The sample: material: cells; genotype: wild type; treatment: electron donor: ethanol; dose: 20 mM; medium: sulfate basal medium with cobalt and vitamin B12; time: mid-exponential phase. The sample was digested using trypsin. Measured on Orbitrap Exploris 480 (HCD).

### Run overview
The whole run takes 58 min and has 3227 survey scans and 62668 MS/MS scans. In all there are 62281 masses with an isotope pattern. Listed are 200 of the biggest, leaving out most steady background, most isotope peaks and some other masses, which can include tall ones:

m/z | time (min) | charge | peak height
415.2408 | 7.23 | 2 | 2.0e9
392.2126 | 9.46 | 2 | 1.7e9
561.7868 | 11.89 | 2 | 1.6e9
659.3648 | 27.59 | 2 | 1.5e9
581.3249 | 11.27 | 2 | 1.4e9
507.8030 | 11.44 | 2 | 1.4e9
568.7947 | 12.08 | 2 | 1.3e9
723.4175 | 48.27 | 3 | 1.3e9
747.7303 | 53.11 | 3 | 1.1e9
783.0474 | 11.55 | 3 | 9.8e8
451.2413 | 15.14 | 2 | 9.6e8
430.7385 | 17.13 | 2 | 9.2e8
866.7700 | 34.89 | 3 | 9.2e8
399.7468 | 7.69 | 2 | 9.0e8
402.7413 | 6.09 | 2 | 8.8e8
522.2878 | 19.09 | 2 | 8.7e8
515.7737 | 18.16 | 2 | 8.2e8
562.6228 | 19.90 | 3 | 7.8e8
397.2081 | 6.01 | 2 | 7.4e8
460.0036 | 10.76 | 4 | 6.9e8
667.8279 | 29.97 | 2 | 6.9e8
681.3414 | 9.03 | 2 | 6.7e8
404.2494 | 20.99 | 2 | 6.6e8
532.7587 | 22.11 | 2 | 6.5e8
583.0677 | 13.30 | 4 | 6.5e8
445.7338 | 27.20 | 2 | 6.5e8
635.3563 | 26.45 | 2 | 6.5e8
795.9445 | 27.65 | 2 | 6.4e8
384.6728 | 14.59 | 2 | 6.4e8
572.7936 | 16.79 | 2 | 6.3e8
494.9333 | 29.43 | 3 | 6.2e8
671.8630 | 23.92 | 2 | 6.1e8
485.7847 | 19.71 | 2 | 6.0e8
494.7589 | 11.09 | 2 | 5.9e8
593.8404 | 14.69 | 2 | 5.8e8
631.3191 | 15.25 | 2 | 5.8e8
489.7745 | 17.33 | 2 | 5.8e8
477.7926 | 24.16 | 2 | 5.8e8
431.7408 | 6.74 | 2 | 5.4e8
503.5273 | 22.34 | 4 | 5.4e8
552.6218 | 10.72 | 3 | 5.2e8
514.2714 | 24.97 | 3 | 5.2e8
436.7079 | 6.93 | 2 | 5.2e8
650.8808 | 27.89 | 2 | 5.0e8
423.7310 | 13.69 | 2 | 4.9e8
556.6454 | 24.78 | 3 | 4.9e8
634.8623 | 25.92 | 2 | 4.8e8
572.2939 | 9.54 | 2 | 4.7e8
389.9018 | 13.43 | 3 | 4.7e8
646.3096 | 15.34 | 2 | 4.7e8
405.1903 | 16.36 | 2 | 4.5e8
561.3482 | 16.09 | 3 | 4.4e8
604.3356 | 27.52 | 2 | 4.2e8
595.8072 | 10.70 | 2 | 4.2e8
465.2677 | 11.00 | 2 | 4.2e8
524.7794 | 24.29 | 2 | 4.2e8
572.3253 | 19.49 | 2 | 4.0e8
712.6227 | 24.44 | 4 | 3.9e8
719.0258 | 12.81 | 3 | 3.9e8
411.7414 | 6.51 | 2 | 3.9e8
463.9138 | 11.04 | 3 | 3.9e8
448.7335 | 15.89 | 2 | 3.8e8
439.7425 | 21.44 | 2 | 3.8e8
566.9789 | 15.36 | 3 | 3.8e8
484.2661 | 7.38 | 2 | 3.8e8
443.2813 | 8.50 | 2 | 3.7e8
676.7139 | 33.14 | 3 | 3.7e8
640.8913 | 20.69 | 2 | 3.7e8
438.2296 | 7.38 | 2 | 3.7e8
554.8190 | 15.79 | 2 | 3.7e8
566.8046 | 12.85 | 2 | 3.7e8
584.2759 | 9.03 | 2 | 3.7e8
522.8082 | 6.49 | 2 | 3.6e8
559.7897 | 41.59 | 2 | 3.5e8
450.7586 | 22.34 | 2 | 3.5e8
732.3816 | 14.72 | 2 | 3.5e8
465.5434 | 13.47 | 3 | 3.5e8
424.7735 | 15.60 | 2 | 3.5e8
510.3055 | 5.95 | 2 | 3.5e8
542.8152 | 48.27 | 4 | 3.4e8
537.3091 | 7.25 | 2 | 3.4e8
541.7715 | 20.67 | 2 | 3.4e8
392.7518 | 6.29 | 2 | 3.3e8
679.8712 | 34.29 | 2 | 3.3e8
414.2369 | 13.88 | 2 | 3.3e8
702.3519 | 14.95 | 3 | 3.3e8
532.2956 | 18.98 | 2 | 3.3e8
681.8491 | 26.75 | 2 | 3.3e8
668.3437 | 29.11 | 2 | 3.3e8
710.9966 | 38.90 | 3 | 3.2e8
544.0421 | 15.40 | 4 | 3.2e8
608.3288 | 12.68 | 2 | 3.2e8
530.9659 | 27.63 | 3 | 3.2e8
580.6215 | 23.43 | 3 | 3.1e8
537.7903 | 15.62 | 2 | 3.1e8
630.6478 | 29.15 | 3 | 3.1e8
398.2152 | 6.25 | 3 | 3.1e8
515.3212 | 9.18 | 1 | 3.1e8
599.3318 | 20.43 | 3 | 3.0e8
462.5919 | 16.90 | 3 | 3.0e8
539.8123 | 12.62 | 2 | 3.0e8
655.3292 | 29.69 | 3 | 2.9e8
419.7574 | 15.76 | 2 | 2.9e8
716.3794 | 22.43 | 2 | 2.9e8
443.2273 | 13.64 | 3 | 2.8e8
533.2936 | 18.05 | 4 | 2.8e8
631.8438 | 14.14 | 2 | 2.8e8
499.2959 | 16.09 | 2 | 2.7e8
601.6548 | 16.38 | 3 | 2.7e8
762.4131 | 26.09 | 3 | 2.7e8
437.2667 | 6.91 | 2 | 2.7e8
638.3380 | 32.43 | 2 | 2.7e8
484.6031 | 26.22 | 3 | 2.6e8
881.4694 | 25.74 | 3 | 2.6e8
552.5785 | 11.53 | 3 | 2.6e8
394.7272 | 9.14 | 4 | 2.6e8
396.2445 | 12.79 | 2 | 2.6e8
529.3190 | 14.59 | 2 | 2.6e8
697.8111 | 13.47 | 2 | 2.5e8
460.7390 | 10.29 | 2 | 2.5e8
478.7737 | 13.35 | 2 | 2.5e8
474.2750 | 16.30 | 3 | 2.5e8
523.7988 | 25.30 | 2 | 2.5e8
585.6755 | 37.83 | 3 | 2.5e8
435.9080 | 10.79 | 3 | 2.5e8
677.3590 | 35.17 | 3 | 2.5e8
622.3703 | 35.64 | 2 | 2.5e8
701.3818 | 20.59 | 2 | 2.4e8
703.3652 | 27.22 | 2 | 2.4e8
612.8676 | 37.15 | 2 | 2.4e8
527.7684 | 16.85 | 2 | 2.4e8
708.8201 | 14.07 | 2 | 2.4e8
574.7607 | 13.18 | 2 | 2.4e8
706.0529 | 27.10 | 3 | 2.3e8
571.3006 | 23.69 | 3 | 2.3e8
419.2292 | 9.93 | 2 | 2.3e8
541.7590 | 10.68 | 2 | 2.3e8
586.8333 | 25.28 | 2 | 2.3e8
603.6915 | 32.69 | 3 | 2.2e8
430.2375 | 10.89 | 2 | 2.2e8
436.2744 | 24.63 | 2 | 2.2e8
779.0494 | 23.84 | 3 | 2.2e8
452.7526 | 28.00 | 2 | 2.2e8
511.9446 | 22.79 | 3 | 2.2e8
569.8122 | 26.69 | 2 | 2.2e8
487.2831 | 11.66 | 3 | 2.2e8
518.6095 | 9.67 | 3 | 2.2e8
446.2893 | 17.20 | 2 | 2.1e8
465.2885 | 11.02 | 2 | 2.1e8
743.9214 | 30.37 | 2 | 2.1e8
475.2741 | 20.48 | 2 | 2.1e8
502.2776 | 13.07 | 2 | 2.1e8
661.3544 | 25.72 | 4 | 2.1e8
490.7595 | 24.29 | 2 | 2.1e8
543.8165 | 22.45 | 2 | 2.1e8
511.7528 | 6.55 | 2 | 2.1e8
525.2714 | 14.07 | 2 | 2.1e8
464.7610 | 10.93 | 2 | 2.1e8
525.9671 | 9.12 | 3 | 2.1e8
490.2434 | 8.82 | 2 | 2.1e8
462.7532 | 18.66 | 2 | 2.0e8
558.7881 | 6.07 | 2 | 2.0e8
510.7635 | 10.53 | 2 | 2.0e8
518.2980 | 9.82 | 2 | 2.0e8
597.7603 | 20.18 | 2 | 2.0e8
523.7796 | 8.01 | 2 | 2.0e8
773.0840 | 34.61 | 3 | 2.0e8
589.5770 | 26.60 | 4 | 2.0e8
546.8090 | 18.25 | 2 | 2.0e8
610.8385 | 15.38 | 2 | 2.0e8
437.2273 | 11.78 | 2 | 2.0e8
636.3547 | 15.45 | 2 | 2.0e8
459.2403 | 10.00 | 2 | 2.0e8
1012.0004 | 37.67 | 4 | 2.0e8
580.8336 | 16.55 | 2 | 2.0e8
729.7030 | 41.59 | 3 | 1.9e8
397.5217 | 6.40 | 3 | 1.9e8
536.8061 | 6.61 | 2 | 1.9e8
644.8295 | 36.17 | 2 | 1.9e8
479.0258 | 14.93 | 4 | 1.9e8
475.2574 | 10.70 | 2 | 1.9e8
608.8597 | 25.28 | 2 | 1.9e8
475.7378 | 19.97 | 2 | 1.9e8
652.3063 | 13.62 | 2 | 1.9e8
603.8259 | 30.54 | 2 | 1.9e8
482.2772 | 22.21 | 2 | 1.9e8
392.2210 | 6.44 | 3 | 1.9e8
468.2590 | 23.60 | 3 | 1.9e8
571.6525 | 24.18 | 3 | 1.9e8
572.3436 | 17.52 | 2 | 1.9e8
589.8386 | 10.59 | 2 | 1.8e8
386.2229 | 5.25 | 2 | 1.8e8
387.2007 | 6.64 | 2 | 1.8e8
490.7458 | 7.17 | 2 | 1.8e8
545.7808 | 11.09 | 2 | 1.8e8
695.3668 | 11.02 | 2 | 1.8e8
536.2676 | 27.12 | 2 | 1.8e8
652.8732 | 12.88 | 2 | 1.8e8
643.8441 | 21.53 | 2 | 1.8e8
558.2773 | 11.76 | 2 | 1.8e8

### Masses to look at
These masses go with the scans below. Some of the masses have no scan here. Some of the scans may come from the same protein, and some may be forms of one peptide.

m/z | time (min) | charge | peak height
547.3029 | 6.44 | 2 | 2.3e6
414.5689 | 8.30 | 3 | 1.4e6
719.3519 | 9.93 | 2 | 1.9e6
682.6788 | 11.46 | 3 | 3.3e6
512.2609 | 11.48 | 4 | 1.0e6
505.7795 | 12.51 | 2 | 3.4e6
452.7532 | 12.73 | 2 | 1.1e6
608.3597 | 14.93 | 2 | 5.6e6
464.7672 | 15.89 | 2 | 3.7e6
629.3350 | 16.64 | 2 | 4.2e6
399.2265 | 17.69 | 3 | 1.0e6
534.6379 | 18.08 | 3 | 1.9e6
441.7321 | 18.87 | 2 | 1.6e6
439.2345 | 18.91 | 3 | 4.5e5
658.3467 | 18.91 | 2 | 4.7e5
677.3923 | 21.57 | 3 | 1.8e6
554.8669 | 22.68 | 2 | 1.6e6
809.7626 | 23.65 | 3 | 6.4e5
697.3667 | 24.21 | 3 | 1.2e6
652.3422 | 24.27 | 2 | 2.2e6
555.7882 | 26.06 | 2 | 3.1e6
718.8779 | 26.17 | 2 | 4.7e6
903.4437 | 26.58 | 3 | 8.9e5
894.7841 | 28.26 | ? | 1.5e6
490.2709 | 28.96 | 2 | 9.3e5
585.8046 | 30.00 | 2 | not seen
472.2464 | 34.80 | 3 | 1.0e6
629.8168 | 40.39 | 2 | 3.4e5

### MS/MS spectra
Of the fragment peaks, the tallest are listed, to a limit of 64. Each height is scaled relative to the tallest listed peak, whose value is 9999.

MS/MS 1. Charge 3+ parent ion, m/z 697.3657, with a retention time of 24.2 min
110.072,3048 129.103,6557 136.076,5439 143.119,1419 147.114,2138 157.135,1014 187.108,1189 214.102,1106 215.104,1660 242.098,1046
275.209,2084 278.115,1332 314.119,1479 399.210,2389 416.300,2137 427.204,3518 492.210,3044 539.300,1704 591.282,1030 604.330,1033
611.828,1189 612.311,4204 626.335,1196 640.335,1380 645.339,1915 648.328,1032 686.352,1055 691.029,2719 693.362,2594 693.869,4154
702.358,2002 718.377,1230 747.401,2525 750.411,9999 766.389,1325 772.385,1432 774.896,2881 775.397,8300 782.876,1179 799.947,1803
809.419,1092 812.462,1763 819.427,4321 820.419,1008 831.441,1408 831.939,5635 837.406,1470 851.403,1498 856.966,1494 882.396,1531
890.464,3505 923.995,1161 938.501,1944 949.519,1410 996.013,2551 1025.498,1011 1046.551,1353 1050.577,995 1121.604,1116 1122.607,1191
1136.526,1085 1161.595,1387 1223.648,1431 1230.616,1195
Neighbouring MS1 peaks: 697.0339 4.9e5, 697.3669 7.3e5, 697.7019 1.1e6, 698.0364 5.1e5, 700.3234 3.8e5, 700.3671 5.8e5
Fragment annotation: 147.114 is y1 +K, 604.330 is y6, 718.377 is y7 +N, 819.427 is y8 +T, 890.464 is y9 +A, 772.385 is b7, 129.103 is y1-H2O
Ranked matches:
1) TGKNIEEVTN[+0.9840]LATNSGEALK	0.50
2) TGKNIEEVTNLATNSGEALK as its M+1 isotope	0.40
From: Chemotaxis protein (C3Y92_15715, A0A4P6HT41, Solidesulfovibrio carbinolicus)

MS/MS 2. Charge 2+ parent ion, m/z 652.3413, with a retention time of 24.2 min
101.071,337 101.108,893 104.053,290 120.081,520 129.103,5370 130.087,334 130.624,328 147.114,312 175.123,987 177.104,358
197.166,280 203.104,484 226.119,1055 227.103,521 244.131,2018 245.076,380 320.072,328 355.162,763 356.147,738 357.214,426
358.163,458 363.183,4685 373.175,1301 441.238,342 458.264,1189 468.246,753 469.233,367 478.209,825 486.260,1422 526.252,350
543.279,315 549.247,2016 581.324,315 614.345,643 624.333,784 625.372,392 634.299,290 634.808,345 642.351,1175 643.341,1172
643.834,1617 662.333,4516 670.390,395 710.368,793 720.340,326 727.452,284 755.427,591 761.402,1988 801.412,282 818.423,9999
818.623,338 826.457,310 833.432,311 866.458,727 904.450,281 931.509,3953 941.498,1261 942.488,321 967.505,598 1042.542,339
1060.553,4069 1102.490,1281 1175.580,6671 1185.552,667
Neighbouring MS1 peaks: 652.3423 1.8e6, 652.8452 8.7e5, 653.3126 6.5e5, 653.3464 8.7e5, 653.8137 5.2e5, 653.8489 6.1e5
Fragment annotation: 175.123 is y1 +R, 363.183 is y3 +GM, 478.209 is y4 +D, 549.247 is y5 +A, 662.333 is y6 +L, 761.402 is y7 +V, 818.423 is y8 +G, 931.509 is y9 +L, 1060.553 is y10 +E, 1175.580 is y11 +D, 244.131 is b2 +KD, 373.175 is b3 +E, 486.260 is b4 +L, 543.279 is b5 +G, 642.351 is b6 +V, 755.427 is b7 +L, 941.498 is b9 +AD, 1042.542 is y10-H2O, 226.119 is b2-H2O, 227.103 is b2-NH3, 355.162 is b3-H2O, 356.147 is b3-NH3, 468.246 is b4-H2O, 469.233 is b4-NH3, 526.252 is b5-NH3, 624.333 is b6-H2O, 101.108 is a1, 458.264 is a4, 643.341 is p-H2O(2+), 643.834 is p-NH3(2+), 245.076 is internal DE, 358.163 is internal DEL, 104.053 is M immonium
Ranked matches:
1) KDELGVLADGMR	0.99
From: Chemotaxis protein (C3Y92_15715, A0A4P6HT41, Solidesulfovibrio carbinolicus)

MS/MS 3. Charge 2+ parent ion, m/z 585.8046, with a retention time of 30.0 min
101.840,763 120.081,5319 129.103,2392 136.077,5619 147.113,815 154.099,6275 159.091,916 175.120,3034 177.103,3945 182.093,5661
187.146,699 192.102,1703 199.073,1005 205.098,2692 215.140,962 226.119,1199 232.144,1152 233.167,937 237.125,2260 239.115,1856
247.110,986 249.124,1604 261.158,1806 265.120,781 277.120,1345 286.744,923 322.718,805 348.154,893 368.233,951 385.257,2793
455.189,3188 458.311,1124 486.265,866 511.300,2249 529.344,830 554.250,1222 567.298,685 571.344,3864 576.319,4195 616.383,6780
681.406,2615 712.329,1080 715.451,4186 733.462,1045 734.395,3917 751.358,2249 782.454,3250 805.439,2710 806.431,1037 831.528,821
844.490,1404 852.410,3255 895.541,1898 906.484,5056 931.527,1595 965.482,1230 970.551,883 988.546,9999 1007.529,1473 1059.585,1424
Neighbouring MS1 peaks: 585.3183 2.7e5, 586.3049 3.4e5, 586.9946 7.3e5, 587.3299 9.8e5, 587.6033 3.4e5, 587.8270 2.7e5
Fragment annotation: 175.120 is y1 +R, 385.257 is y3 +PL, 571.344 is y4 +W, 734.395 is y5 +Y, 805.439 is y6 +A, 906.484 is y7 +T, 1007.529 is y8 +T, 265.120 is b2 +YT, 368.233 is y3-NH3, 247.110 is b2-H2O, 348.154 is b3-H2O, 237.125 is a2, 136.077 is Y immonium, 159.091 is W immonium
Ranked matches:
1) YTTAYWPLR	0.99
From: Chemotaxis protein (C3Y92_15715, A0A4P6HT41, Solidesulfovibrio carbinolicus)

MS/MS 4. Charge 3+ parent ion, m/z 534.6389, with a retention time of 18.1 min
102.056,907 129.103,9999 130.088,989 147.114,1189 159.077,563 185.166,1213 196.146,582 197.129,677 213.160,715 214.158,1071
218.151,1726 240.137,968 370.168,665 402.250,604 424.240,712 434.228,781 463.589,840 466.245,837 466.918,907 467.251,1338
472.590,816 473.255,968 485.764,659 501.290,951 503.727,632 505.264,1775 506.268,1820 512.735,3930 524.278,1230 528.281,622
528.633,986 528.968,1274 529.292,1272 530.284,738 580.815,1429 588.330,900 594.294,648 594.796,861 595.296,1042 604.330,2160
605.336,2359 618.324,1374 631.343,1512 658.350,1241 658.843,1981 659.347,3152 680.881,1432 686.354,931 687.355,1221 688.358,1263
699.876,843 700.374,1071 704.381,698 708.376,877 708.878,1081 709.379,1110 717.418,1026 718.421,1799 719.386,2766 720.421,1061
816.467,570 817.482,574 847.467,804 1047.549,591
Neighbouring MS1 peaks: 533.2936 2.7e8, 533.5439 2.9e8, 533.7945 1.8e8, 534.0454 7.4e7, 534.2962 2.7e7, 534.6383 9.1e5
Fragment annotation: 402.250 is y3 +QVR, 618.324 is y5 +TD, 847.467 is y7 +KT, 424.240 is y7(2+), 1047.549 is y9 +AE, 524.278 is y9(2+), 580.815 is y10(2+) +L, 631.343 is y11(2+) +T, 680.881 is y12(2+) +V, 214.158 is a2, 528.633 is p-H2O(3+), 528.968 is p-NH3(3+), 102.056 is E immonium
Ranked matches:
1) QIVTLAEKTTDQVR	0.99
From: Chemotaxis protein (C3Y92_15715, A0A4P6HT41, Solidesulfovibrio carbinolicus)

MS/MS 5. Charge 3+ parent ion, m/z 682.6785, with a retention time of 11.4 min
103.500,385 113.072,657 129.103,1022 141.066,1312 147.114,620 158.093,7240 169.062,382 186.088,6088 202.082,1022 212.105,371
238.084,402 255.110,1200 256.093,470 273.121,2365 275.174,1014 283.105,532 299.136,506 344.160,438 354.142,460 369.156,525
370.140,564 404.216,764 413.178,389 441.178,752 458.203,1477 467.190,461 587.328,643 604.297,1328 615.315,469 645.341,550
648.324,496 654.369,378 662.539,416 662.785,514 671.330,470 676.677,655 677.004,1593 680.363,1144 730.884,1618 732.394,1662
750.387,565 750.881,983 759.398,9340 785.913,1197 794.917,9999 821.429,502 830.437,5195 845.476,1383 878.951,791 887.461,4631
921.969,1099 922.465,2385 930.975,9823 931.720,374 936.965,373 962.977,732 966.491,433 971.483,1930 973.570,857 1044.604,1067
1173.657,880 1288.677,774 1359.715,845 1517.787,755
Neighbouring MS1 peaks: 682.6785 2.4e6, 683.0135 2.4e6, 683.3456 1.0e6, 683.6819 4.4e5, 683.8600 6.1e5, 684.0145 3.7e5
Fragment annotation: 147.114 is y1 +K, 275.174 is y3 +GA, 404.216 is y4 +E, 604.297 is y6 +AE, 732.394 is y7 +K, 845.476 is y8 +I, 973.570 is y9 +K, 1044.604 is y10 +A, 1173.657 is y11 +E, 587.328 is y11(2+), 1288.677 is y12 +D, 1359.715 is y13 +A, 680.363 is y13(2+), 730.884 is y14(2+) +T, 1517.787 is y15 +G, 759.398 is y15(2+), 794.917 is y16(2+) +A, 830.437 is y17(2+) +A, 887.461 is y18(2+) +N, 930.975 is y19(2+) +S, 966.491 is y20(2+) +A, 186.088 is b2 +NA, 273.121 is b3 +S, 458.203 is b5 +NA, 129.103 is y1-H2O, 750.387 is y15-H2O(2+), 750.881 is y15-NH3(2+), 785.913 is y16-H2O(2+), 821.429 is y17-H2O(2+), 878.951 is y18-NH3(2+), 921.969 is y19-H2O(2+), 922.465 is y19-NH3(2+), 169.062 is b2-NH3, 255.110 is b3-H2O, 256.093 is b3-NH3, 369.156 is b4-H2O, 370.140 is b4-NH3, 441.178 is b5-NH3, 158.093 is a2, 676.677 is p-H2O(3+), 677.004 is p-NH3(3+), 202.082 is internal SN, 344.160 is internal ASNA
Ranked matches:
1) NASNAAGTADEAKIKAEEGAK	0.99
From: Chemotaxis protein (C3Y92_15715, A0A4P6HT41, Solidesulfovibrio carbinolicus)

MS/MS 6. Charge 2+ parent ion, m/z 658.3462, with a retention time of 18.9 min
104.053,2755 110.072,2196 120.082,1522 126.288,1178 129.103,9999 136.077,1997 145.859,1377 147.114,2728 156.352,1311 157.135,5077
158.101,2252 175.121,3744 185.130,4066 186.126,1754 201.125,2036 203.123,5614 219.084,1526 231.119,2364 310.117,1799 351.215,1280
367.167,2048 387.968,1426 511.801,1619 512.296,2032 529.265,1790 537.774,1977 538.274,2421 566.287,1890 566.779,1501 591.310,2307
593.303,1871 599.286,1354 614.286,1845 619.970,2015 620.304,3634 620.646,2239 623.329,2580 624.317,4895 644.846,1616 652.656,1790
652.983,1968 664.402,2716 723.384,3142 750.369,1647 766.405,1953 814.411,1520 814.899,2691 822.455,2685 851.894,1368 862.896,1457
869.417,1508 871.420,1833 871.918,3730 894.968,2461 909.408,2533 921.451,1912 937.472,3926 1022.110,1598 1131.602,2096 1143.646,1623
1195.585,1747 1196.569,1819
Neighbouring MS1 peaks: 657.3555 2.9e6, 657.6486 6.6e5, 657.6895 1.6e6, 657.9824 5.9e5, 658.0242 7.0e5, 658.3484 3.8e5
Fragment annotation: 175.121 is y1 +R, 624.317 is y6, 723.384 is y7 +V, 822.455 is y8 +V, 937.472 is y9 +D, 537.774 is y10(2+) +H, 566.287 is y11(2+) +G, 185.130 is b2 +AL, 593.303 is b6, 529.265 is y10-NH3(2+), 157.135 is a2, 310.117 is internal GHD, 110.072 is H immonium, 120.082 is F immonium, 538.274 is y10(2+) iso1
Ranked matches:
1) ALGHDVVGFSTGR	0.99
From: Cobalt-precorrin-5B C(1)-methyltransferase (cbiD, A0A4P6I3L7, Solidesulfovibrio carbinolicus)

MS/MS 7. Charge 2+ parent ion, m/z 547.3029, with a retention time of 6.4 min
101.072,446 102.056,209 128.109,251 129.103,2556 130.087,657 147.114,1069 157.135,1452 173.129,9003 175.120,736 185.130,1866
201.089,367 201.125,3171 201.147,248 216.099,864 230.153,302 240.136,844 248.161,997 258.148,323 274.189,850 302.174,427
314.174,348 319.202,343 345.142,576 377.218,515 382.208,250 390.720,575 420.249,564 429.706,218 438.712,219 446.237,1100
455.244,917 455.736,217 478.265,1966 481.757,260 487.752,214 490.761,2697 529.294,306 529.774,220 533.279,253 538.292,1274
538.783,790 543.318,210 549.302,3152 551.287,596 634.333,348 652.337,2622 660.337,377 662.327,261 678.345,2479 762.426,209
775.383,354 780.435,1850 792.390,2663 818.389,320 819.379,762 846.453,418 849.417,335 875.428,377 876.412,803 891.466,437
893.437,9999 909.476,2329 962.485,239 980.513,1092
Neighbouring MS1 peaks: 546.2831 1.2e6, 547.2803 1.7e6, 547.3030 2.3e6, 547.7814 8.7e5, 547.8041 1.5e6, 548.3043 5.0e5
Fragment annotation: 147.114 is y1 +K, 248.161 is y2 +T, 319.202 is y3 +A, 420.249 is y4 +T, 551.287 is y5 +M, 652.337 is y6 +T, 780.435 is y7 +K, 390.720 is y7(2+), 909.476 is y8 +E, 455.244 is y8(2+), 980.513 is y9 +A, 490.761 is y9(2+), 185.130 is b2 +LA, 314.174 is b3 +E, 543.318 is b5 +KT, 846.453 is b8 +MTA, 129.103 is y1-H2O, 130.087 is y1-NH3, 230.153 is y2-H2O, 302.174 is y3-NH3, 533.279 is y5-H2O, 634.333 is y6-H2O, 762.426 is y7-H2O, 382.208 is y7-NH3(2+), 891.466 is y8-H2O, 446.237 is y8-H2O(2+), 481.757 is y9-H2O(2+), 157.135 is a2, 538.292 is p-H2O(2+), 102.056 is E immonium
Ranked matches:
1) LAEKTMTATK	0.99
From: Chemotaxis protein (C3Y92_15715, A0A4P6HT41, Solidesulfovibrio carbinolicus)

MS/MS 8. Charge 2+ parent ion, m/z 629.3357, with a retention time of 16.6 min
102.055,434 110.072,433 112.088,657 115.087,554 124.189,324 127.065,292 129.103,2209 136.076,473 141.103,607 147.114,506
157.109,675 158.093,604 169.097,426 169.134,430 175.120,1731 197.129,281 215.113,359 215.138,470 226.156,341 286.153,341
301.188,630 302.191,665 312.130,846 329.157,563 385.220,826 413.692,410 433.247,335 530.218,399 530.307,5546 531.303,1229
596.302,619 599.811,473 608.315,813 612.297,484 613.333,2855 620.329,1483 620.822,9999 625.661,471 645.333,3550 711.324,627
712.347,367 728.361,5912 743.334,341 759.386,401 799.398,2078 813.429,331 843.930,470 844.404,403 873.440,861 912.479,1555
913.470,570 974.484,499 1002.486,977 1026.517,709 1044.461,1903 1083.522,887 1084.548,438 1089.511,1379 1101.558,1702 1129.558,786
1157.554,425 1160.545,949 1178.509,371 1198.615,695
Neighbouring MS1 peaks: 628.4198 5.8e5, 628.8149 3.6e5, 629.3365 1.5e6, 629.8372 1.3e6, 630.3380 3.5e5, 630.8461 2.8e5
Fragment annotation: 175.120 is y1 +R, 530.307 is y5, 645.333 is y6 +D, 873.440 is y8 +ID, 1002.486 is y9 +E, 1101.558 is y10 +V, 385.220 is b3 +RVE, 613.333 is b5 +ID, 728.361 is b6 +D, 799.398 is b7 +A, 912.479 is b8 +L, 1026.517 is b9 +N, 157.109 is y1-H2O, 158.093 is y1-NH3, 215.113 is y2-NH3, 329.157 is y3-NH3, 743.334 is y7-NH3, 596.302 is b5-NH3, 711.324 is b6-NH3, 620.329 is p-H2O(2+), 620.822 is p-NH3(2+), 102.055 is E immonium, 112.088 is R-NH3 immonium
Ranked matches:
1) RVEIDDALNGR	0.99
From: Chemotaxis protein (C3Y92_15715, A0A4P6HT41, Solidesulfovibrio carbinolicus)

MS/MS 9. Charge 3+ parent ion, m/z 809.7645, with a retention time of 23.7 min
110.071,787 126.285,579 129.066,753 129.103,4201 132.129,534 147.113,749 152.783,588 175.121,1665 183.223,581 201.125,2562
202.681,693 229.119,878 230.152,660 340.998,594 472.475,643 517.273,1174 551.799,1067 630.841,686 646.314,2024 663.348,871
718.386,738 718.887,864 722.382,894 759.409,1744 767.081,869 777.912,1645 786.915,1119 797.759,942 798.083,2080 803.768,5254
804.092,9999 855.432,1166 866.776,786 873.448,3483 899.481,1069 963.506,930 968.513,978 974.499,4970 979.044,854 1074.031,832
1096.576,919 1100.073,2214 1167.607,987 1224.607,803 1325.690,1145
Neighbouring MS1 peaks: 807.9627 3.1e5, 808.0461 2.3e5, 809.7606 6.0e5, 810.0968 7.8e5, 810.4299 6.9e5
Fragment annotation: 175.121 is y1 +R, 517.273 is y4 +NVE, 646.314 is y5 +E, 759.409 is y6 +I, 873.448 is y7 +N, 974.499 is y8 +T, 551.799 is y9(2+) +K, 630.841 is y11(2+) +GT, 786.915 is y14(2+) +IQA, 979.044 is y17(2+) +IRD, 1100.073 is y20(2+) +GNA, 229.119 is b2 +EV, 855.432 is b8, 968.513 is b9 +I, 1096.576 is b10 +Q, 1167.607 is b11 +A, 1325.690 is b13 +GT, 663.348 is b13(2+), 777.912 is b15(2+) +KT, 722.382 is b7-H2O, 718.386 is b14-H2O(2+), 718.887 is b14-NH3(2+), 201.125 is a2, 803.768 is p-H2O(3+), 804.092 is p-NH3(3+), 129.066 is internal AG, 230.152 is internal TK
Ranked matches:
1) EVGNAIRDIQAGTKTNIENVER	0.99
From: Chemotaxis protein (C3Y92_15715, A0A4P6HT41, Solidesulfovibrio carbinolicus)

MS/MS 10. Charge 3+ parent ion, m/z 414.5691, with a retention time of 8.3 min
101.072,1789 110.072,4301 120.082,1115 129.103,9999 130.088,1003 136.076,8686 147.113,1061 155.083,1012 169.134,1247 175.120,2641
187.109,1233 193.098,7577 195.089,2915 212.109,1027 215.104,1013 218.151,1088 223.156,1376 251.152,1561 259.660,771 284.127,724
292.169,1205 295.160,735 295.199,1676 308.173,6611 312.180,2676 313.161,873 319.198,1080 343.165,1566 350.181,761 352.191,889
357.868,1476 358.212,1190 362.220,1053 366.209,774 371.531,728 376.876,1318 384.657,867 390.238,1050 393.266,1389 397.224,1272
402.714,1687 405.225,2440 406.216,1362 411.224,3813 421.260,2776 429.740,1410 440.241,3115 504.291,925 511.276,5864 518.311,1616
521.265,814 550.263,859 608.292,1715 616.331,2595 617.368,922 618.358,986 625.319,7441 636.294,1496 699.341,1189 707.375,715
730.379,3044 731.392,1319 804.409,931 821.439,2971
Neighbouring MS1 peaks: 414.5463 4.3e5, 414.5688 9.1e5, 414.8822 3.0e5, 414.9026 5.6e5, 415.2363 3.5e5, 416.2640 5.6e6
Fragment annotation: 175.120 is y1 +R, 312.180 is y2 +H, 440.241 is y3 +Q, 511.276 is y4 +A, 625.319 is y5 +N, 313.161 is y5(2+), 821.439 is y7 +PV, 411.224 is y7(2+), 357.868 is y9(3+) +HI, 376.876 is y10(3+) +G, 308.173 is b3 +LGH, 421.260 is b4 +I, 518.311 is b5 +P, 259.660 is b5(2+), 366.209 is b7(2+) +VN, 212.109 is y3-NH3(2+), 608.292 is y5-NH3, 804.409 is y7-NH3, 402.714 is y7-NH3(2+), 393.266 is a4, 405.225 is internal GHIP, 101.072 is Q immonium, 110.072 is H immonium
Ranked matches:
1) LGHIPVNAQHR	0.99
From: Methyltransferase type 11 (C3Y92_20375, A0A4P6HTV8, Solidesulfovibrio carbinolicus)
Probably mixed in: GYYKNPEATAK (3+, m/z 414.55): 147.113 is y1, 218.151 is y2, 319.198 is y3, 390.238 is y4, 616.331 is y6, 730.379 is y7

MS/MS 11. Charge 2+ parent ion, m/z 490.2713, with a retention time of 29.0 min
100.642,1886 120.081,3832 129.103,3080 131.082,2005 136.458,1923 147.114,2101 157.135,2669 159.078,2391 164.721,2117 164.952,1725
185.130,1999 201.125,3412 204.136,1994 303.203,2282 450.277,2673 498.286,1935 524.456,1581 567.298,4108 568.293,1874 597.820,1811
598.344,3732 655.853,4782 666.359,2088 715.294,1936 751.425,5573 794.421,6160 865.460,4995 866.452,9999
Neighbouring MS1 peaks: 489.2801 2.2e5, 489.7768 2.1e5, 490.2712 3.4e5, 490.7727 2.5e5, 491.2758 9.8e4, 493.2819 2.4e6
Fragment annotation: 147.114 is y1 +K, 204.136 is y2 +G, 303.203 is y3 +V, 450.277 is y4 +F, 751.425 is y7 +GML, 866.452 is y8 +D, 129.103 is y1-H2O, 201.125 is a2, 120.081 is F immonium
Ranked matches:
1) IDGMLFVGK	0.99
From: Chemotaxis protein (C3Y92_15715, A0A4P6HT41, Solidesulfovibrio carbinolicus)

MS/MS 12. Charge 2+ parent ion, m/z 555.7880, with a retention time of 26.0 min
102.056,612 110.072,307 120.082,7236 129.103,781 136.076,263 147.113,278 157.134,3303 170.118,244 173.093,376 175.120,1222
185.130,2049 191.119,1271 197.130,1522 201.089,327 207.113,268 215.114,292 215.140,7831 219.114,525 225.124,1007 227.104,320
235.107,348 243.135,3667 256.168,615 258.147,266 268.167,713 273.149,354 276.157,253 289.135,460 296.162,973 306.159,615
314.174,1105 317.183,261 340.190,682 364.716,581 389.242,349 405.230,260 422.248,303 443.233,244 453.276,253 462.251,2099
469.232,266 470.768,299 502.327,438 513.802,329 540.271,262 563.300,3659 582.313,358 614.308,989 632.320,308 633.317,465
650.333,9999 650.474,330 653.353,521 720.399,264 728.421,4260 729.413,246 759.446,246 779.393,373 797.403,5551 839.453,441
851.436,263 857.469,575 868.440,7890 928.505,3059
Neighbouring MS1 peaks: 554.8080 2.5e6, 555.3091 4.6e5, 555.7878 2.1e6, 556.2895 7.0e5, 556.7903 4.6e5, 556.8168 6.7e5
Fragment annotation: 175.120 is y1 +R, 306.159 is y2 +M, 405.230 is y3 +V, 462.251 is y4 +G, 563.300 is y5 +T, 650.333 is y6 +S, 797.403 is y7 +F, 868.440 is y8 +A, 243.135 is b2 +EL, 314.174 is b3 +A, 289.135 is y2-NH3, 273.149 is y5-H2O(2+), 632.320 is y6-H2O, 779.393 is y7-H2O, 225.124 is b2-H2O, 296.162 is b3-H2O, 443.233 is b4-H2O, 102.056 is a1, 215.140 is a2, 157.134 is internal LA-CO, 185.130 is internal LA, 191.119 is internal AF-CO, 207.113 is internal FS-CO, 219.114 is internal AF, 235.107 is internal FS, 258.147 is internal TGV, 120.082 is F immonium
Ranked matches:
1) ELAFSTGVMR	0.99
From: Chemotaxis protein (C3Y92_15715, A0A4P6HT41, Solidesulfovibrio carbinolicus)

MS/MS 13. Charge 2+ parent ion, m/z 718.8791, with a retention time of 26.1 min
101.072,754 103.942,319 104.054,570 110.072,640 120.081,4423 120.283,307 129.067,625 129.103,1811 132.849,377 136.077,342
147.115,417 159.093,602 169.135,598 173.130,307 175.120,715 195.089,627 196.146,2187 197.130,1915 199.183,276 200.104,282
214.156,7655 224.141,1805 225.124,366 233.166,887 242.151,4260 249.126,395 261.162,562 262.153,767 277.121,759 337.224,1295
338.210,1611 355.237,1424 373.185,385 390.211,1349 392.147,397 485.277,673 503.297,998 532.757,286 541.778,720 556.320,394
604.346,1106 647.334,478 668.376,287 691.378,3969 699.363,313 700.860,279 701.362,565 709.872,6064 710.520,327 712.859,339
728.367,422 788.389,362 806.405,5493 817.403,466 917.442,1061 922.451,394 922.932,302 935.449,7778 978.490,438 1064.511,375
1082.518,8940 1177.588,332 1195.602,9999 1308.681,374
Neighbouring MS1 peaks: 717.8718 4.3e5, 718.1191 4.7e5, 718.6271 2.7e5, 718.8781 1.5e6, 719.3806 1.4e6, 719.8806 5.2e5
Fragment annotation: 175.120 is y1 +R, 262.153 is y2 +S, 390.211 is y3 +Q, 503.297 is y4 +I, 604.346 is y5 +T, 691.378 is y6 +S, 806.405 is y7 +D, 935.449 is y8 +E, 1082.518 is y9 +F, 1195.602 is y10 +L, 1308.681 is y11 +I, 242.151 is b2 +QI, 355.237 is b3 +L, 373.185 is y3-NH3, 788.389 is y7-H2O, 1064.511 is y9-H2O, 532.757 is y9-H2O(2+), 1177.588 is y10-H2O, 224.141 is b2-H2O, 225.124 is b2-NH3, 337.224 is b3-H2O, 338.210 is b3-NH3, 485.277 is b4-NH3, 728.367 is b6-H2O, 101.072 is a1, 214.156 is a2, 709.872 is p-H2O(2+), 233.166 is internal LF-CO, 249.126 is internal FE-CO, 261.162 is internal LF, 277.121 is internal FE, 392.147 is internal FED, 120.081 is F immonium
Ranked matches:
1) QILFEDSTIQSR	0.99
From: Chemotaxis protein (C3Y92_15715, A0A4P6HT41, Solidesulfovibrio carbinolicus)

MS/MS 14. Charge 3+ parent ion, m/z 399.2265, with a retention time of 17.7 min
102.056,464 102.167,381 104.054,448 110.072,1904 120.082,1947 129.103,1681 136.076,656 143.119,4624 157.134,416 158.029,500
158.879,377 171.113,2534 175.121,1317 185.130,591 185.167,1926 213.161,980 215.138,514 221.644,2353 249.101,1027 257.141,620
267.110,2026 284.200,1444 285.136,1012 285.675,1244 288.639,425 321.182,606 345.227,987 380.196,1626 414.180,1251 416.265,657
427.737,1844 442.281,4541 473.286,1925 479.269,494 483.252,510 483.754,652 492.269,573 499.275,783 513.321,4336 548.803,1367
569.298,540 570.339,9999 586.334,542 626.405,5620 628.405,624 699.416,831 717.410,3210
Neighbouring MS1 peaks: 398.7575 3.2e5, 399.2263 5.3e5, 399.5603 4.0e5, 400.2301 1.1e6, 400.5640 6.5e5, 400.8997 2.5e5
Fragment annotation: 175.121 is y1 +R, 345.227 is y3 +AV, 416.265 is y4 +A, 473.286 is y5 +G, 570.339 is y6 +P, 285.675 is y6(2+), 717.410 is y7 +F, 427.737 is y8(2+) +H, 548.803 is y10(2+) +LE, 213.161 is b2 +VL, 479.269 is b4 +EH, 483.252 is y9-H2O(2+), 185.167 is a2, 143.119 is internal AV-CO, 171.113 is internal AV, 249.101 is internal EH-H2O, 257.141 is internal HF-CO, 267.110 is internal EH, 285.136 is internal HF, 380.196 is internal LEH, 414.180 is internal EHF, 102.056 is E immonium, 110.072 is H immonium, 120.082 is F immonium
Ranked matches:
1) VLEHFPGAAVR	0.99
From: Methyltransferase type 11 (C3Y92_20375, A0A4P6HTV8, Solidesulfovibrio carbinolicus)

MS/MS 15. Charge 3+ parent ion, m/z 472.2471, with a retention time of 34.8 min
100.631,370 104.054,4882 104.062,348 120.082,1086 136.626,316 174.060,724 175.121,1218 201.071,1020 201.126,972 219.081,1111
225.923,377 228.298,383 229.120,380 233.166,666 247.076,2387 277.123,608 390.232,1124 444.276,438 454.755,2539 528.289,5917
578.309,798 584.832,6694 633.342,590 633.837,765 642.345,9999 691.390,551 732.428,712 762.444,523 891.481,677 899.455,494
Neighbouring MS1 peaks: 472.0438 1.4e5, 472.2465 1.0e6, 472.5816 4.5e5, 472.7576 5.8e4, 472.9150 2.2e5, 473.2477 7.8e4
Fragment annotation: 175.121 is y1 +R, 390.232 is y6(2+), 454.755 is y7(2+) +E, 528.289 is y8(2+) +F, 584.832 is y9(2+) +L, 642.345 is y10(2+) +D, 247.076 is b2 +MD, 578.309 is y4-NH3, 691.390 is y5-NH3, 891.481 is y7-NH3, 633.342 is y10-H2O(2+), 633.837 is y10-NH3(2+), 219.081 is a2, 201.126 is internal DL-CO, 229.120 is internal DL, 104.054 is M immonium, 120.082 is F immonium
Ranked matches:
1) MDLFEALYTRR	0.99
From: Nitroreductase family protein (C3Y92_15275, A0A4P6HN77, Solidesulfovibrio carbinolicus)

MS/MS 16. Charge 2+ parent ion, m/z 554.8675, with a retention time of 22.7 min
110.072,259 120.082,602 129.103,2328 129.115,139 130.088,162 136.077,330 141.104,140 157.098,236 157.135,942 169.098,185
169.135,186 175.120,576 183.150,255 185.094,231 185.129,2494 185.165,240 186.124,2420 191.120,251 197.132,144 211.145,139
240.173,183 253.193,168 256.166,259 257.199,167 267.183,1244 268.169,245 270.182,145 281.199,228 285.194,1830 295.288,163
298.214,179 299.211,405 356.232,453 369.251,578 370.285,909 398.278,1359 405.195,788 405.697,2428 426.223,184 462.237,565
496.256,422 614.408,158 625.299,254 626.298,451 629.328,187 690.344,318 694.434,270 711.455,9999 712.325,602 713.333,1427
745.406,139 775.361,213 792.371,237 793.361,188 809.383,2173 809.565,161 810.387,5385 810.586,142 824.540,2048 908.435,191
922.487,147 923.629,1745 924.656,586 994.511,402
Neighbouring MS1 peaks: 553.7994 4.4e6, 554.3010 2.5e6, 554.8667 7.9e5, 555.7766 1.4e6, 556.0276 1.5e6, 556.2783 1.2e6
Fragment annotation: 175.120 is y1 +R, 614.408 is y5, 711.455 is y6 +P, 356.232 is y6(2+), 824.540 is y7 +I, 186.124 is b2 +GK, 285.194 is b3 +V, 398.278 is b4 +I, 694.434 is y6-NH3, 169.098 is b2-NH3, 267.183 is b3-H2O, 268.169 is b3-NH3, 257.199 is a3, 370.285 is a4, 129.115 is R immonium
Ranked matches:
1) GKVIPVINLR	0.99
From: Chemotaxis protein CheW (C3Y92_17170, A0A4P6I4G8, Solidesulfovibrio carbinolicus)
Probably mixed in: LALPSEASYR (2+, m/z 553.80): 185.129 is b2, 298.214 is b3, 496.256 is y4, 625.299 is y5, 809.383 is y7

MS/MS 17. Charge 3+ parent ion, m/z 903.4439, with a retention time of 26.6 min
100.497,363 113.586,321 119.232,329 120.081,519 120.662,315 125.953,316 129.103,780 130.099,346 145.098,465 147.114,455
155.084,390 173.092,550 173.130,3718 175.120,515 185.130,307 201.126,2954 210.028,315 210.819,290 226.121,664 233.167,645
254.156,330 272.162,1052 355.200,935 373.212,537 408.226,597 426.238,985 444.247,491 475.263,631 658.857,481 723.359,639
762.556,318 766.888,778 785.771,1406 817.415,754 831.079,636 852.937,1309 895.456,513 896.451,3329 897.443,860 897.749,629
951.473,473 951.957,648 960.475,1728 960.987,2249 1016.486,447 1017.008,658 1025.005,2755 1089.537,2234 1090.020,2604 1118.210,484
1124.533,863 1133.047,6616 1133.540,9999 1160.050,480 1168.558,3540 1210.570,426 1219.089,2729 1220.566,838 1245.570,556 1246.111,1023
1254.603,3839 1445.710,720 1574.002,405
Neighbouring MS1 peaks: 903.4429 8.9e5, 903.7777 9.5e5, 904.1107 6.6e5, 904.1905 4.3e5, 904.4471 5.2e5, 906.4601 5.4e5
Fragment annotation: 175.120 is y1 +R, 475.263 is y4 +SVN, 658.857 is y11(2+), 1445.710 is y12 +E, 723.359 is y12(2+), 766.888 is y13(2+) +S, 817.415 is y14(2+) +T, 852.937 is y15(2+) +A, 896.451 is y16(2+) +S, 960.475 is y17(2+) +Q, 1025.005 is y18(2+) +Q[+0.9840], 1089.537 is y19(2+) +E, 1133.047 is y20(2+) +S, 1168.558 is y21(2+) +A, 1219.089 is y22(2+) +T, 1254.603 is y23(2+) +A, 201.126 is b2 +SI, 272.162 is b3 +A, 373.212 is b4 +T, 444.247 is b5 +A, 1210.570 is b23(2+), 951.473 is y17-H2O(2+), 951.957 is y17-NH3(2+), 1016.486 is y18-NH3(2+), 1124.533 is y20-NH3(2+), 1160.050 is y21-NH3(2+), 1246.111 is y23-NH3(2+), 254.156 is b3-H2O, 355.200 is b4-H2O, 426.238 is b5-H2O, 1245.570 is b13-H2O, 173.130 is a2, 897.443 is p-H2O(3+), 897.749 is p-NH3(3+), 145.098 is internal AT-CO, 155.084 is internal AT-H2O, 173.092 is internal AT, 185.130 is internal IA, 1133.540 is y20(2+) iso1
Ranked matches:
1) SIATASEQ[+0.9840]QSATSEEINRSIESVNR	0.70
2) SIATASEQQ[+0.9840]SATSEEINRSIESVNR	0.30
From: Chemotaxis protein (C3Y92_15715, A0A4P6HT41, Solidesulfovibrio carbinolicus)

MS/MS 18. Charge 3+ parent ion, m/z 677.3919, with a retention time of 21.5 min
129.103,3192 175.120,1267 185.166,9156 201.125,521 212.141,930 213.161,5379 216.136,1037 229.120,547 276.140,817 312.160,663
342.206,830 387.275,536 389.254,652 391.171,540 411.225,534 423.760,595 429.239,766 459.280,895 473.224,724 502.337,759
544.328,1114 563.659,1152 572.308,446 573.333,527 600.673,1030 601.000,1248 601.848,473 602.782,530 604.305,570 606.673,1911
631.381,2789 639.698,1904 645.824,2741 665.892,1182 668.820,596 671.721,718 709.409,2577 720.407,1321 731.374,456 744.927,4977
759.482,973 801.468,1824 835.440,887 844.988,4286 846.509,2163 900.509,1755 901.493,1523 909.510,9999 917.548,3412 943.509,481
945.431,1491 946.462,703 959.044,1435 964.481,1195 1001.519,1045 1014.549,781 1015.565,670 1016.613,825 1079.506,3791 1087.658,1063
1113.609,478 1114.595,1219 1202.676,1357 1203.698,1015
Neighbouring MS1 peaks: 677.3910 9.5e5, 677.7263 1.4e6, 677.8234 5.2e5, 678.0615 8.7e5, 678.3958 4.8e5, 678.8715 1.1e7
Fragment annotation: 175.120 is y1 +R, 389.254 is y3 +LT, 502.337 is y4 +I, 631.381 is y5 +E, 759.482 is y6 +K, 846.509 is y7 +S, 423.760 is y7(2+), 917.548 is y8 +A, 459.280 is y8(2+), 1016.613 is y9 +V, 1087.658 is y10 +A, 544.328 is y10(2+), 1202.676 is y11 +D, 601.848 is y11(2+), 665.892 is y12(2+) +K, 709.409 is y13(2+) +S, 744.927 is y14(2+) +A, 801.468 is y15(2+) +L, 844.988 is y16(2+) +S, 563.659 is y16(3+), 909.510 is y17(2+) +E, 606.673 is y17(3+), 959.044 is y18(2+) +V, 639.698 is y18(3+), 213.161 is b2 +LV, 342.206 is b3 +E, 429.239 is b4 +S, 943.509 is b9, 1014.549 is b10 +A, 1113.609 is b11 +V, 900.509 is y8-NH3, 411.225 is b4-H2O, 185.166 is a2, 671.721 is p-NH3(3+), 201.125 is internal SL, 216.136 is internal SK, 229.120 is internal VE
Ranked matches:
1) LVESLASKDAVASKEILTR	0.99
From: Chemotaxis protein (C3Y92_15715, A0A4P6HT41, Solidesulfovibrio carbinolicus)

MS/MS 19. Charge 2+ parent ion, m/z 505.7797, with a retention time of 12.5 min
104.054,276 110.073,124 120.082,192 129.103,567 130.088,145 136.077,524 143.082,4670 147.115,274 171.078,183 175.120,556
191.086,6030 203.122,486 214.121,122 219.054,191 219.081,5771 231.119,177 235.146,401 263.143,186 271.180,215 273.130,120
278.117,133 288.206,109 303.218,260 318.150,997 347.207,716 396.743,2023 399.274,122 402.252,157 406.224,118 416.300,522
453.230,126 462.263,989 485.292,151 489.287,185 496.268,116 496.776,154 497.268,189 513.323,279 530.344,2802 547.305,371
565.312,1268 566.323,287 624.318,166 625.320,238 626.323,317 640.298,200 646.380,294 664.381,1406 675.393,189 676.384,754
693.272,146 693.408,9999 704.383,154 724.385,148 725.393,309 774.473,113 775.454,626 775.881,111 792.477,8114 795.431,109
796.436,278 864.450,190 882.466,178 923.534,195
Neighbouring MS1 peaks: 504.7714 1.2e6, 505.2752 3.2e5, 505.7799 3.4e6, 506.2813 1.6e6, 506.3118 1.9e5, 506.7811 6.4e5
Fragment annotation: 147.115 is y1 +K, 303.218 is y2 +R, 416.300 is y3 +L, 530.344 is y4 +N, 693.408 is y5 +Y, 347.207 is y5(2+), 792.477 is y6 +V, 396.743 is y6(2+), 462.263 is y7(2+) +M, 219.081 is b2 +SM, 318.150 is b3 +V, 864.450 is b7, 129.103 is y1-H2O, 130.088 is y1-NH3, 399.274 is y3-NH3, 513.323 is y4-NH3, 676.384 is y5-NH3, 775.454 is y6-NH3, 191.086 is a2, 496.776 is p-H2O(2+), 497.268 is p-NH3(2+), 203.122 is internal MV-CO, 231.119 is internal MV, 235.146 is internal VY-CO, 263.143 is internal VY, 278.117 is internal YN, 547.305 is internal YNLR, 104.054 is M immonium, 136.077 is Y immonium
Ranked matches:
1) SMVYNLRK	0.99
From: Chemotaxis protein (C3Y92_15715, A0A4P6HT41, Solidesulfovibrio carbinolicus)

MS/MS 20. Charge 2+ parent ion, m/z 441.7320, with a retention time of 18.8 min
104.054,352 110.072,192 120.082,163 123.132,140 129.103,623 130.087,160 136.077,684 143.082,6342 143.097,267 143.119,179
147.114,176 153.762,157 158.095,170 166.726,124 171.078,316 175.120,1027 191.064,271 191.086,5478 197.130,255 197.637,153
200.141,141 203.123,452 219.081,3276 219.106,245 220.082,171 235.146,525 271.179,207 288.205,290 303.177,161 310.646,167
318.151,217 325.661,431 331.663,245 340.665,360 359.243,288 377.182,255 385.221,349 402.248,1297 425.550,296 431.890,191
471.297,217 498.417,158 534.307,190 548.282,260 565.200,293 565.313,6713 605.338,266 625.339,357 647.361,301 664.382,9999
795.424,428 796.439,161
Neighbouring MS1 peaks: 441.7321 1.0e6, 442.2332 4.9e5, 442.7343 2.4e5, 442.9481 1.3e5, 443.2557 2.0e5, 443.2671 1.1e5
Compared with scan 19, the neutral mass is about 128.10 Da lighter. Shared peaks include scan 19's b2 and b3. Moved by the same mass: scan 19's y2 to 175.120 (y1 here), y3 to 288.205 (y2 here), y4 to 402.248 (y3 here), y5 to 565.313 (y4 here), y6 to 664.382 (y5 here).
Fragment annotation: 175.120 is y1 +R, 288.205 is y2 +L, 402.248 is y3 +N, 565.313 is y4 +Y, 664.382 is y5 +V, 795.424 is y6 +M, 219.081 is b2 +SM, 318.151 is b3 +V, 158.095 is y1-NH3, 271.179 is y2-NH3, 385.221 is y3-NH3, 548.282 is y4-NH3, 647.361 is y5-NH3, 191.086 is a2, 377.182 is internal VYN, 104.054 is M immonium, 136.077 is Y immonium, 220.082 is b2 iso1
Ranked matches:
1) SMVYNLR	0.99
From: Chemotaxis protein (C3Y92_15715, A0A4P6HT41, Solidesulfovibrio carbinolicus)

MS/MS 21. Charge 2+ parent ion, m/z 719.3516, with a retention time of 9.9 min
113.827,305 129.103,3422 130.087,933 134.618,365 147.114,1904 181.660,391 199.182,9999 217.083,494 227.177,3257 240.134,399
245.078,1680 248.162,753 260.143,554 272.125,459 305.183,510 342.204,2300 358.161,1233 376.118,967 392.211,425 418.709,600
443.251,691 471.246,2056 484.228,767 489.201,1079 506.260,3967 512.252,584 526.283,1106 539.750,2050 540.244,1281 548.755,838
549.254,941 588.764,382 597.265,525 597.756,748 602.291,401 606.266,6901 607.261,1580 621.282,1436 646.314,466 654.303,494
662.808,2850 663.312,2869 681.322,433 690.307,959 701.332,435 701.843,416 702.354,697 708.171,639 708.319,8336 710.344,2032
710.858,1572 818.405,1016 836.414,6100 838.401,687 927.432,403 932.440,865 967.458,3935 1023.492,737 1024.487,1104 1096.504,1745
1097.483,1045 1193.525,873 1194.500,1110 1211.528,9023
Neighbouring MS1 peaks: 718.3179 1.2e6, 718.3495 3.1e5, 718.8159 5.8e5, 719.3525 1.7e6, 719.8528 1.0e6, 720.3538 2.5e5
Fragment annotation: 147.114 is y1 +K, 248.162 is y2 +T, 305.183 is y3 +G, 392.211 is y4 +S, 506.260 is y6 +GG, 621.282 is y7 +D, 708.319 is y8 +S, 836.414 is y9 +K, 418.709 is y9(2+), 967.458 is y10 +M, 484.228 is y10(2+), 1096.504 is y11 +E, 548.755 is y11(2+), 1211.528 is y12 +D, 606.266 is y12(2+), 662.808 is y13(2+) +I, 227.177 is b2 +LI, 342.204 is b3 +D, 471.246 is b4 +E, 602.291 is b5 +M, 932.440 is b8 +KSD, 129.103 is y1-H2O, 130.087 is y1-NH3, 690.307 is y8-H2O, 818.405 is y9-H2O, 539.750 is y11-H2O(2+), 540.244 is y11-NH3(2+), 1193.525 is y12-H2O, 1194.500 is y12-NH3, 597.265 is y12-H2O(2+), 597.756 is y12-NH3(2+), 654.303 is y13-NH3(2+), 199.182 is a2, 443.251 is a4, 710.344 is p-H2O(2+), 217.083 is internal DE-CO, 245.078 is internal DE, 260.143 is internal MK, 358.161 is internal IDE, 376.118 is internal DEM, 489.201 is internal IDEM, 549.254 is y11(2+) iso1, 663.312 is y13(2+) iso1
Ranked matches:
1) LIDEMKSDGGSGTK	0.99
From: Chemotaxis protein (C3Y92_15715, A0A4P6HT41, Solidesulfovibrio carbinolicus)

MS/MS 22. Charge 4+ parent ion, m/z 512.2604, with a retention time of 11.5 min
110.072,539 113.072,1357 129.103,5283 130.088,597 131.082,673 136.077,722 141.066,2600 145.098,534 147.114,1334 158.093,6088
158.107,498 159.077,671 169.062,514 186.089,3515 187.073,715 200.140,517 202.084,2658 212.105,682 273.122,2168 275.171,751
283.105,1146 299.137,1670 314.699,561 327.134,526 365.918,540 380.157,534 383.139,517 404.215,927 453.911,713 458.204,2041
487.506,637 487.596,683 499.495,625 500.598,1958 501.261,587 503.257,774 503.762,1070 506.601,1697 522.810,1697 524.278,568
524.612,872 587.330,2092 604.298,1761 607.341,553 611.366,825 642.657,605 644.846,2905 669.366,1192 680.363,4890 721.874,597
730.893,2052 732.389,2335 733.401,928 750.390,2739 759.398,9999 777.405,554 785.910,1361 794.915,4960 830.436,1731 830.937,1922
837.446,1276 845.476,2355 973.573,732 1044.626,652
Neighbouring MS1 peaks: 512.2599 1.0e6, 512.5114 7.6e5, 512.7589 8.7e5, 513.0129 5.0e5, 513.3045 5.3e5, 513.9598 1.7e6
The same neutral mass as scan 5, at another charge and at about the same time. Shared peaks include scan 5's y8, y9, y11(2+), y13(2+), y14(2+), y15(2+), y16(2+) and y17(2+).
Fragment annotation: 147.114 is y1 +K, 275.171 is y3 +GA, 404.215 is y4 +E, 604.298 is y6 +AE, 732.389 is y7 +K, 845.476 is y8 +I, 973.573 is y9 +K, 522.810 is y10(2+) +A, 587.330 is y11(2+) +E, 644.846 is y12(2+) +D, 680.363 is y13(2+) +A, 453.911 is y13(3+), 730.893 is y14(2+) +T, 487.596 is y14(3+), 759.398 is y15(2+) +G, 506.601 is y15(3+), 794.915 is y16(2+) +A, 830.436 is y17(2+) +A, 186.089 is b2 +NA, 273.122 is b3 +S, 458.204 is b5 +NA, 721.874 is b15(2+), 129.103 is y1-H2O, 130.088 is y1-NH3, 200.140 is y2-H2O, 750.390 is y15-H2O(2+), 785.910 is y16-H2O(2+), 169.062 is b2-NH3, 158.093 is a2, 131.082 is internal AS-CO, 141.066 is internal AS-H2O, 159.077 is internal AS, 187.073 is internal AD, 202.084 is internal SN, 830.937 is y17(2+) iso1
Ranked matches:
1) NASNAAGTADEAKIKAEEGAK	0.99
From: Chemotaxis protein (C3Y92_15715, A0A4P6HT41, Solidesulfovibrio carbinolicus)

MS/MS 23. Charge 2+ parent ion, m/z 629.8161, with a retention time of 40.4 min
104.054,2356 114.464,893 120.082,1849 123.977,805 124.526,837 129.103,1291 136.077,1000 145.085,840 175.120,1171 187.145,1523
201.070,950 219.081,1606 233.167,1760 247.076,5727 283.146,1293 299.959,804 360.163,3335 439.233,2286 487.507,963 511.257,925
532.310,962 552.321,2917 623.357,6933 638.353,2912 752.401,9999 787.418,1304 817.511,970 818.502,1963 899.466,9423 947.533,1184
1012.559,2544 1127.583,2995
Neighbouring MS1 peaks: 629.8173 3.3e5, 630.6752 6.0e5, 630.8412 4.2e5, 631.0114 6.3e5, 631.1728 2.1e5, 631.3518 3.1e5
Fragment annotation: 175.120 is y1 +R, 439.233 is y3 +YT, 552.321 is y4 +L, 623.357 is y5 +A, 752.401 is y6 +E, 899.466 is y7 +F, 1012.559 is y8 +L, 1127.583 is y9 +D, 247.076 is b2 +MD, 360.163 is b3 +L, 219.081 is a2, 104.054 is M immonium, 120.082 is F immonium, 136.077 is Y immonium
Ranked matches:
1) MDLFEALYTR	0.99
From: Nitroreductase family protein (C3Y92_15275, A0A4P6HN77, Solidesulfovibrio carbinolicus)

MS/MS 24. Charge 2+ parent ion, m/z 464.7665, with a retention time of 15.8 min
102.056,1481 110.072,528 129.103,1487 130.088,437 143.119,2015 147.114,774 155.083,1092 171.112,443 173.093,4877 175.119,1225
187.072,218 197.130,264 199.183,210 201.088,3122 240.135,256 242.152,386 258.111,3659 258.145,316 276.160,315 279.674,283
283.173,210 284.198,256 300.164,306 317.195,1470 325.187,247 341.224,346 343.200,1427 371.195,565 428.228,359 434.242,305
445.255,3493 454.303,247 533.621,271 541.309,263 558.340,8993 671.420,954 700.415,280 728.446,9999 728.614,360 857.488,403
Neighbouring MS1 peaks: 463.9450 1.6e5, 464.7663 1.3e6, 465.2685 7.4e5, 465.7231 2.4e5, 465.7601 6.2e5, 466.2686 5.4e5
Fragment annotation: 175.119 is y1 +R, 317.195 is y3 +AA, 445.255 is y4 +Q, 558.340 is y5 +L, 279.674 is y5(2+), 671.420 is y6 +I, 728.446 is y7 +G, 857.488 is y8 +E, 201.088 is b2 +AE, 258.111 is b3 +G, 371.195 is b4 +I, 428.228 is y4-NH3, 541.309 is y5-NH3, 173.093 is a2, 343.200 is a4, 143.119 is internal GI-CO, 171.112 is internal GI, 187.072 is internal EG, 242.152 is internal LQ, 284.198 is internal GIL, 102.056 is E immonium
Ranked matches:
1) AEGILQAAR	0.99
From: Chemotaxis protein (C3Y92_15715, A0A4P6HT41, Solidesulfovibrio carbinolicus)

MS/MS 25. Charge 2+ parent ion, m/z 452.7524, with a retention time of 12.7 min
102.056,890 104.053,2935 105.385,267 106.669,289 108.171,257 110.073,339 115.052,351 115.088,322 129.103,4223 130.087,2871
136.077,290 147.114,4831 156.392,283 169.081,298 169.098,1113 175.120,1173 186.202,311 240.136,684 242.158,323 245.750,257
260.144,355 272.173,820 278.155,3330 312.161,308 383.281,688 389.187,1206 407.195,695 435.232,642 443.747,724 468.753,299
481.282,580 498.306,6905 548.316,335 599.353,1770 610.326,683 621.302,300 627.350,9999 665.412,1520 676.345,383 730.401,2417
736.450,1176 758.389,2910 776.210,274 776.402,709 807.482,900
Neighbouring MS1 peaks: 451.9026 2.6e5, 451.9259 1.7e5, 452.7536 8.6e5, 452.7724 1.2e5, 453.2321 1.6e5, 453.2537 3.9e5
Fragment annotation: 147.114 is y1 +K, 278.155 is y2 +M, 407.195 is y3 +E, 383.281 is b3 +RLI, 498.306 is b4 +D, 627.350 is b5 +E, 758.389 is b6 +M, 129.103 is y1-H2O, 130.087 is y1-NH3, 260.144 is y2-H2O, 389.187 is y3-H2O, 481.282 is b4-NH3, 610.326 is b5-NH3, 599.353 is a5, 730.401 is a6, 443.747 is p-H2O(2+), 102.056 is E immonium, 104.053 is M immonium
Ranked matches:
1) RLIDEMK	0.55
From: Chemotaxis protein (C3Y92_15715, A0A4P6HT41, Solidesulfovibrio carbinolicus), if the peptide is right

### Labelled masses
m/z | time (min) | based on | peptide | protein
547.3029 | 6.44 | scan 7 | LAEKTMTATK | Chemotaxis protein (A0A4P6HT41)
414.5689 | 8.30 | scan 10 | LGHIPVNAQHR | Methyltransferase type 11 (A0A4P6HTV8)
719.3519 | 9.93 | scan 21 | LIDEMKSDGGSGTK | Chemotaxis protein (A0A4P6HT41)
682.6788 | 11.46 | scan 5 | NASNAAGTADEAKIKAEEGAK | Chemotaxis protein (A0A4P6HT41)
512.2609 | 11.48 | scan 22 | NASNAAGTADEAKIKAEEGAK | Chemotaxis protein (A0A4P6HT41)
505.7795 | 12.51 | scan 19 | SMVYNLRK | Chemotaxis protein (A0A4P6HT41)
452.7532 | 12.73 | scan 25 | RLIDEMK (uncertain) | Chemotaxis protein (A0A4P6HT41), if the peptide is right
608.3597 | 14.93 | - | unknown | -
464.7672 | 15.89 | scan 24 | AEGILQAAR | Chemotaxis protein (A0A4P6HT41)
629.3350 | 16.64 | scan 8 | RVEIDDALNGR | Chemotaxis protein (A0A4P6HT41)
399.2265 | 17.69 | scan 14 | VLEHFPGAAVR | Methyltransferase type 11 (A0A4P6HTV8)
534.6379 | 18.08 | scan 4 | QIVTLAEKTTDQVR | Chemotaxis protein (A0A4P6HT41)
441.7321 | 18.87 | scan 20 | SMVYNLR | Chemotaxis protein (A0A4P6HT41)
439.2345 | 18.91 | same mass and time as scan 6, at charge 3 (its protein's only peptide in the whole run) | ALGHDVVGFSTGR | cbiD (rests on one peptide)
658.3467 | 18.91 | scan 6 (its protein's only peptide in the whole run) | ALGHDVVGFSTGR | cbiD (rests on one peptide)
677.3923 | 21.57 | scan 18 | LVESLASKDAVASKEILTR | Chemotaxis protein (A0A4P6HT41)
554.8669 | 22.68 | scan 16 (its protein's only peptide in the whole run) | GKVIPVINLR | Chemotaxis protein CheW (A0A4P6I4G8) (rests on one peptide)
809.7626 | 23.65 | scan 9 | EVGNAIRDIQAGTKTNIENVER | Chemotaxis protein (A0A4P6HT41)
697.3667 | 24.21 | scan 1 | TGKNIEEVTN[+0.9840]LATNSGEALK (uncertain) | Chemotaxis protein (A0A4P6HT41)
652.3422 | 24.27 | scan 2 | KDELGVLADGMR | Chemotaxis protein (A0A4P6HT41)
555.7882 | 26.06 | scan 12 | ELAFSTGVMR | Chemotaxis protein (A0A4P6HT41)
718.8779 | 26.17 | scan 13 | QILFEDSTIQSR | Chemotaxis protein (A0A4P6HT41)
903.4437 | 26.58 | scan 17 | SIATASEQ[+0.9840]QSATSEEINRSIESVNR (site uncertain) | Chemotaxis protein (A0A4P6HT41)
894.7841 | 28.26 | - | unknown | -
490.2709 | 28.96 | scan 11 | IDGMLFVGK | Chemotaxis protein (A0A4P6HT41)
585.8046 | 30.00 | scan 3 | YTTAYWPLR | Chemotaxis protein (A0A4P6HT41)
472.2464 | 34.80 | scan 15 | MDLFEALYTRR | Nitroreductase family protein (A0A4P6HN77)
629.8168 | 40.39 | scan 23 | MDLFEALYTR | Nitroreductase family protein (A0A4P6HN77)

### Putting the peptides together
- Scans 1, 2, 3, 4, 5, 7, 8, 9, 11, 12, 13, 17, 18, 19, 20, 21, 22 and 24: 17 peptides of Chemotaxis protein (C3Y92_15715, A0A4P6HT41, Solidesulfovibrio carbinolicus). These scans cover residues 75-93, 128-138, 244-252, 258-266, 332-361, 423-434, 480-488, 542-562, 640-730 and 759-772 of its 786 residues. Scan 25 may belong here too.
- Scans 10 and 14: 2 peptides of Methyltransferase type 11 (C3Y92_20375, A0A4P6HTV8, Solidesulfovibrio carbinolicus). These scans cover residues 39-49 and 348-358 of its 415 residues.
- Scans 15 and 23: 2 peptides of Nitroreductase family protein (C3Y92_15275, A0A4P6HN77, Solidesulfovibrio carbinolicus). These scans cover residues 1-11 of its 169 residues.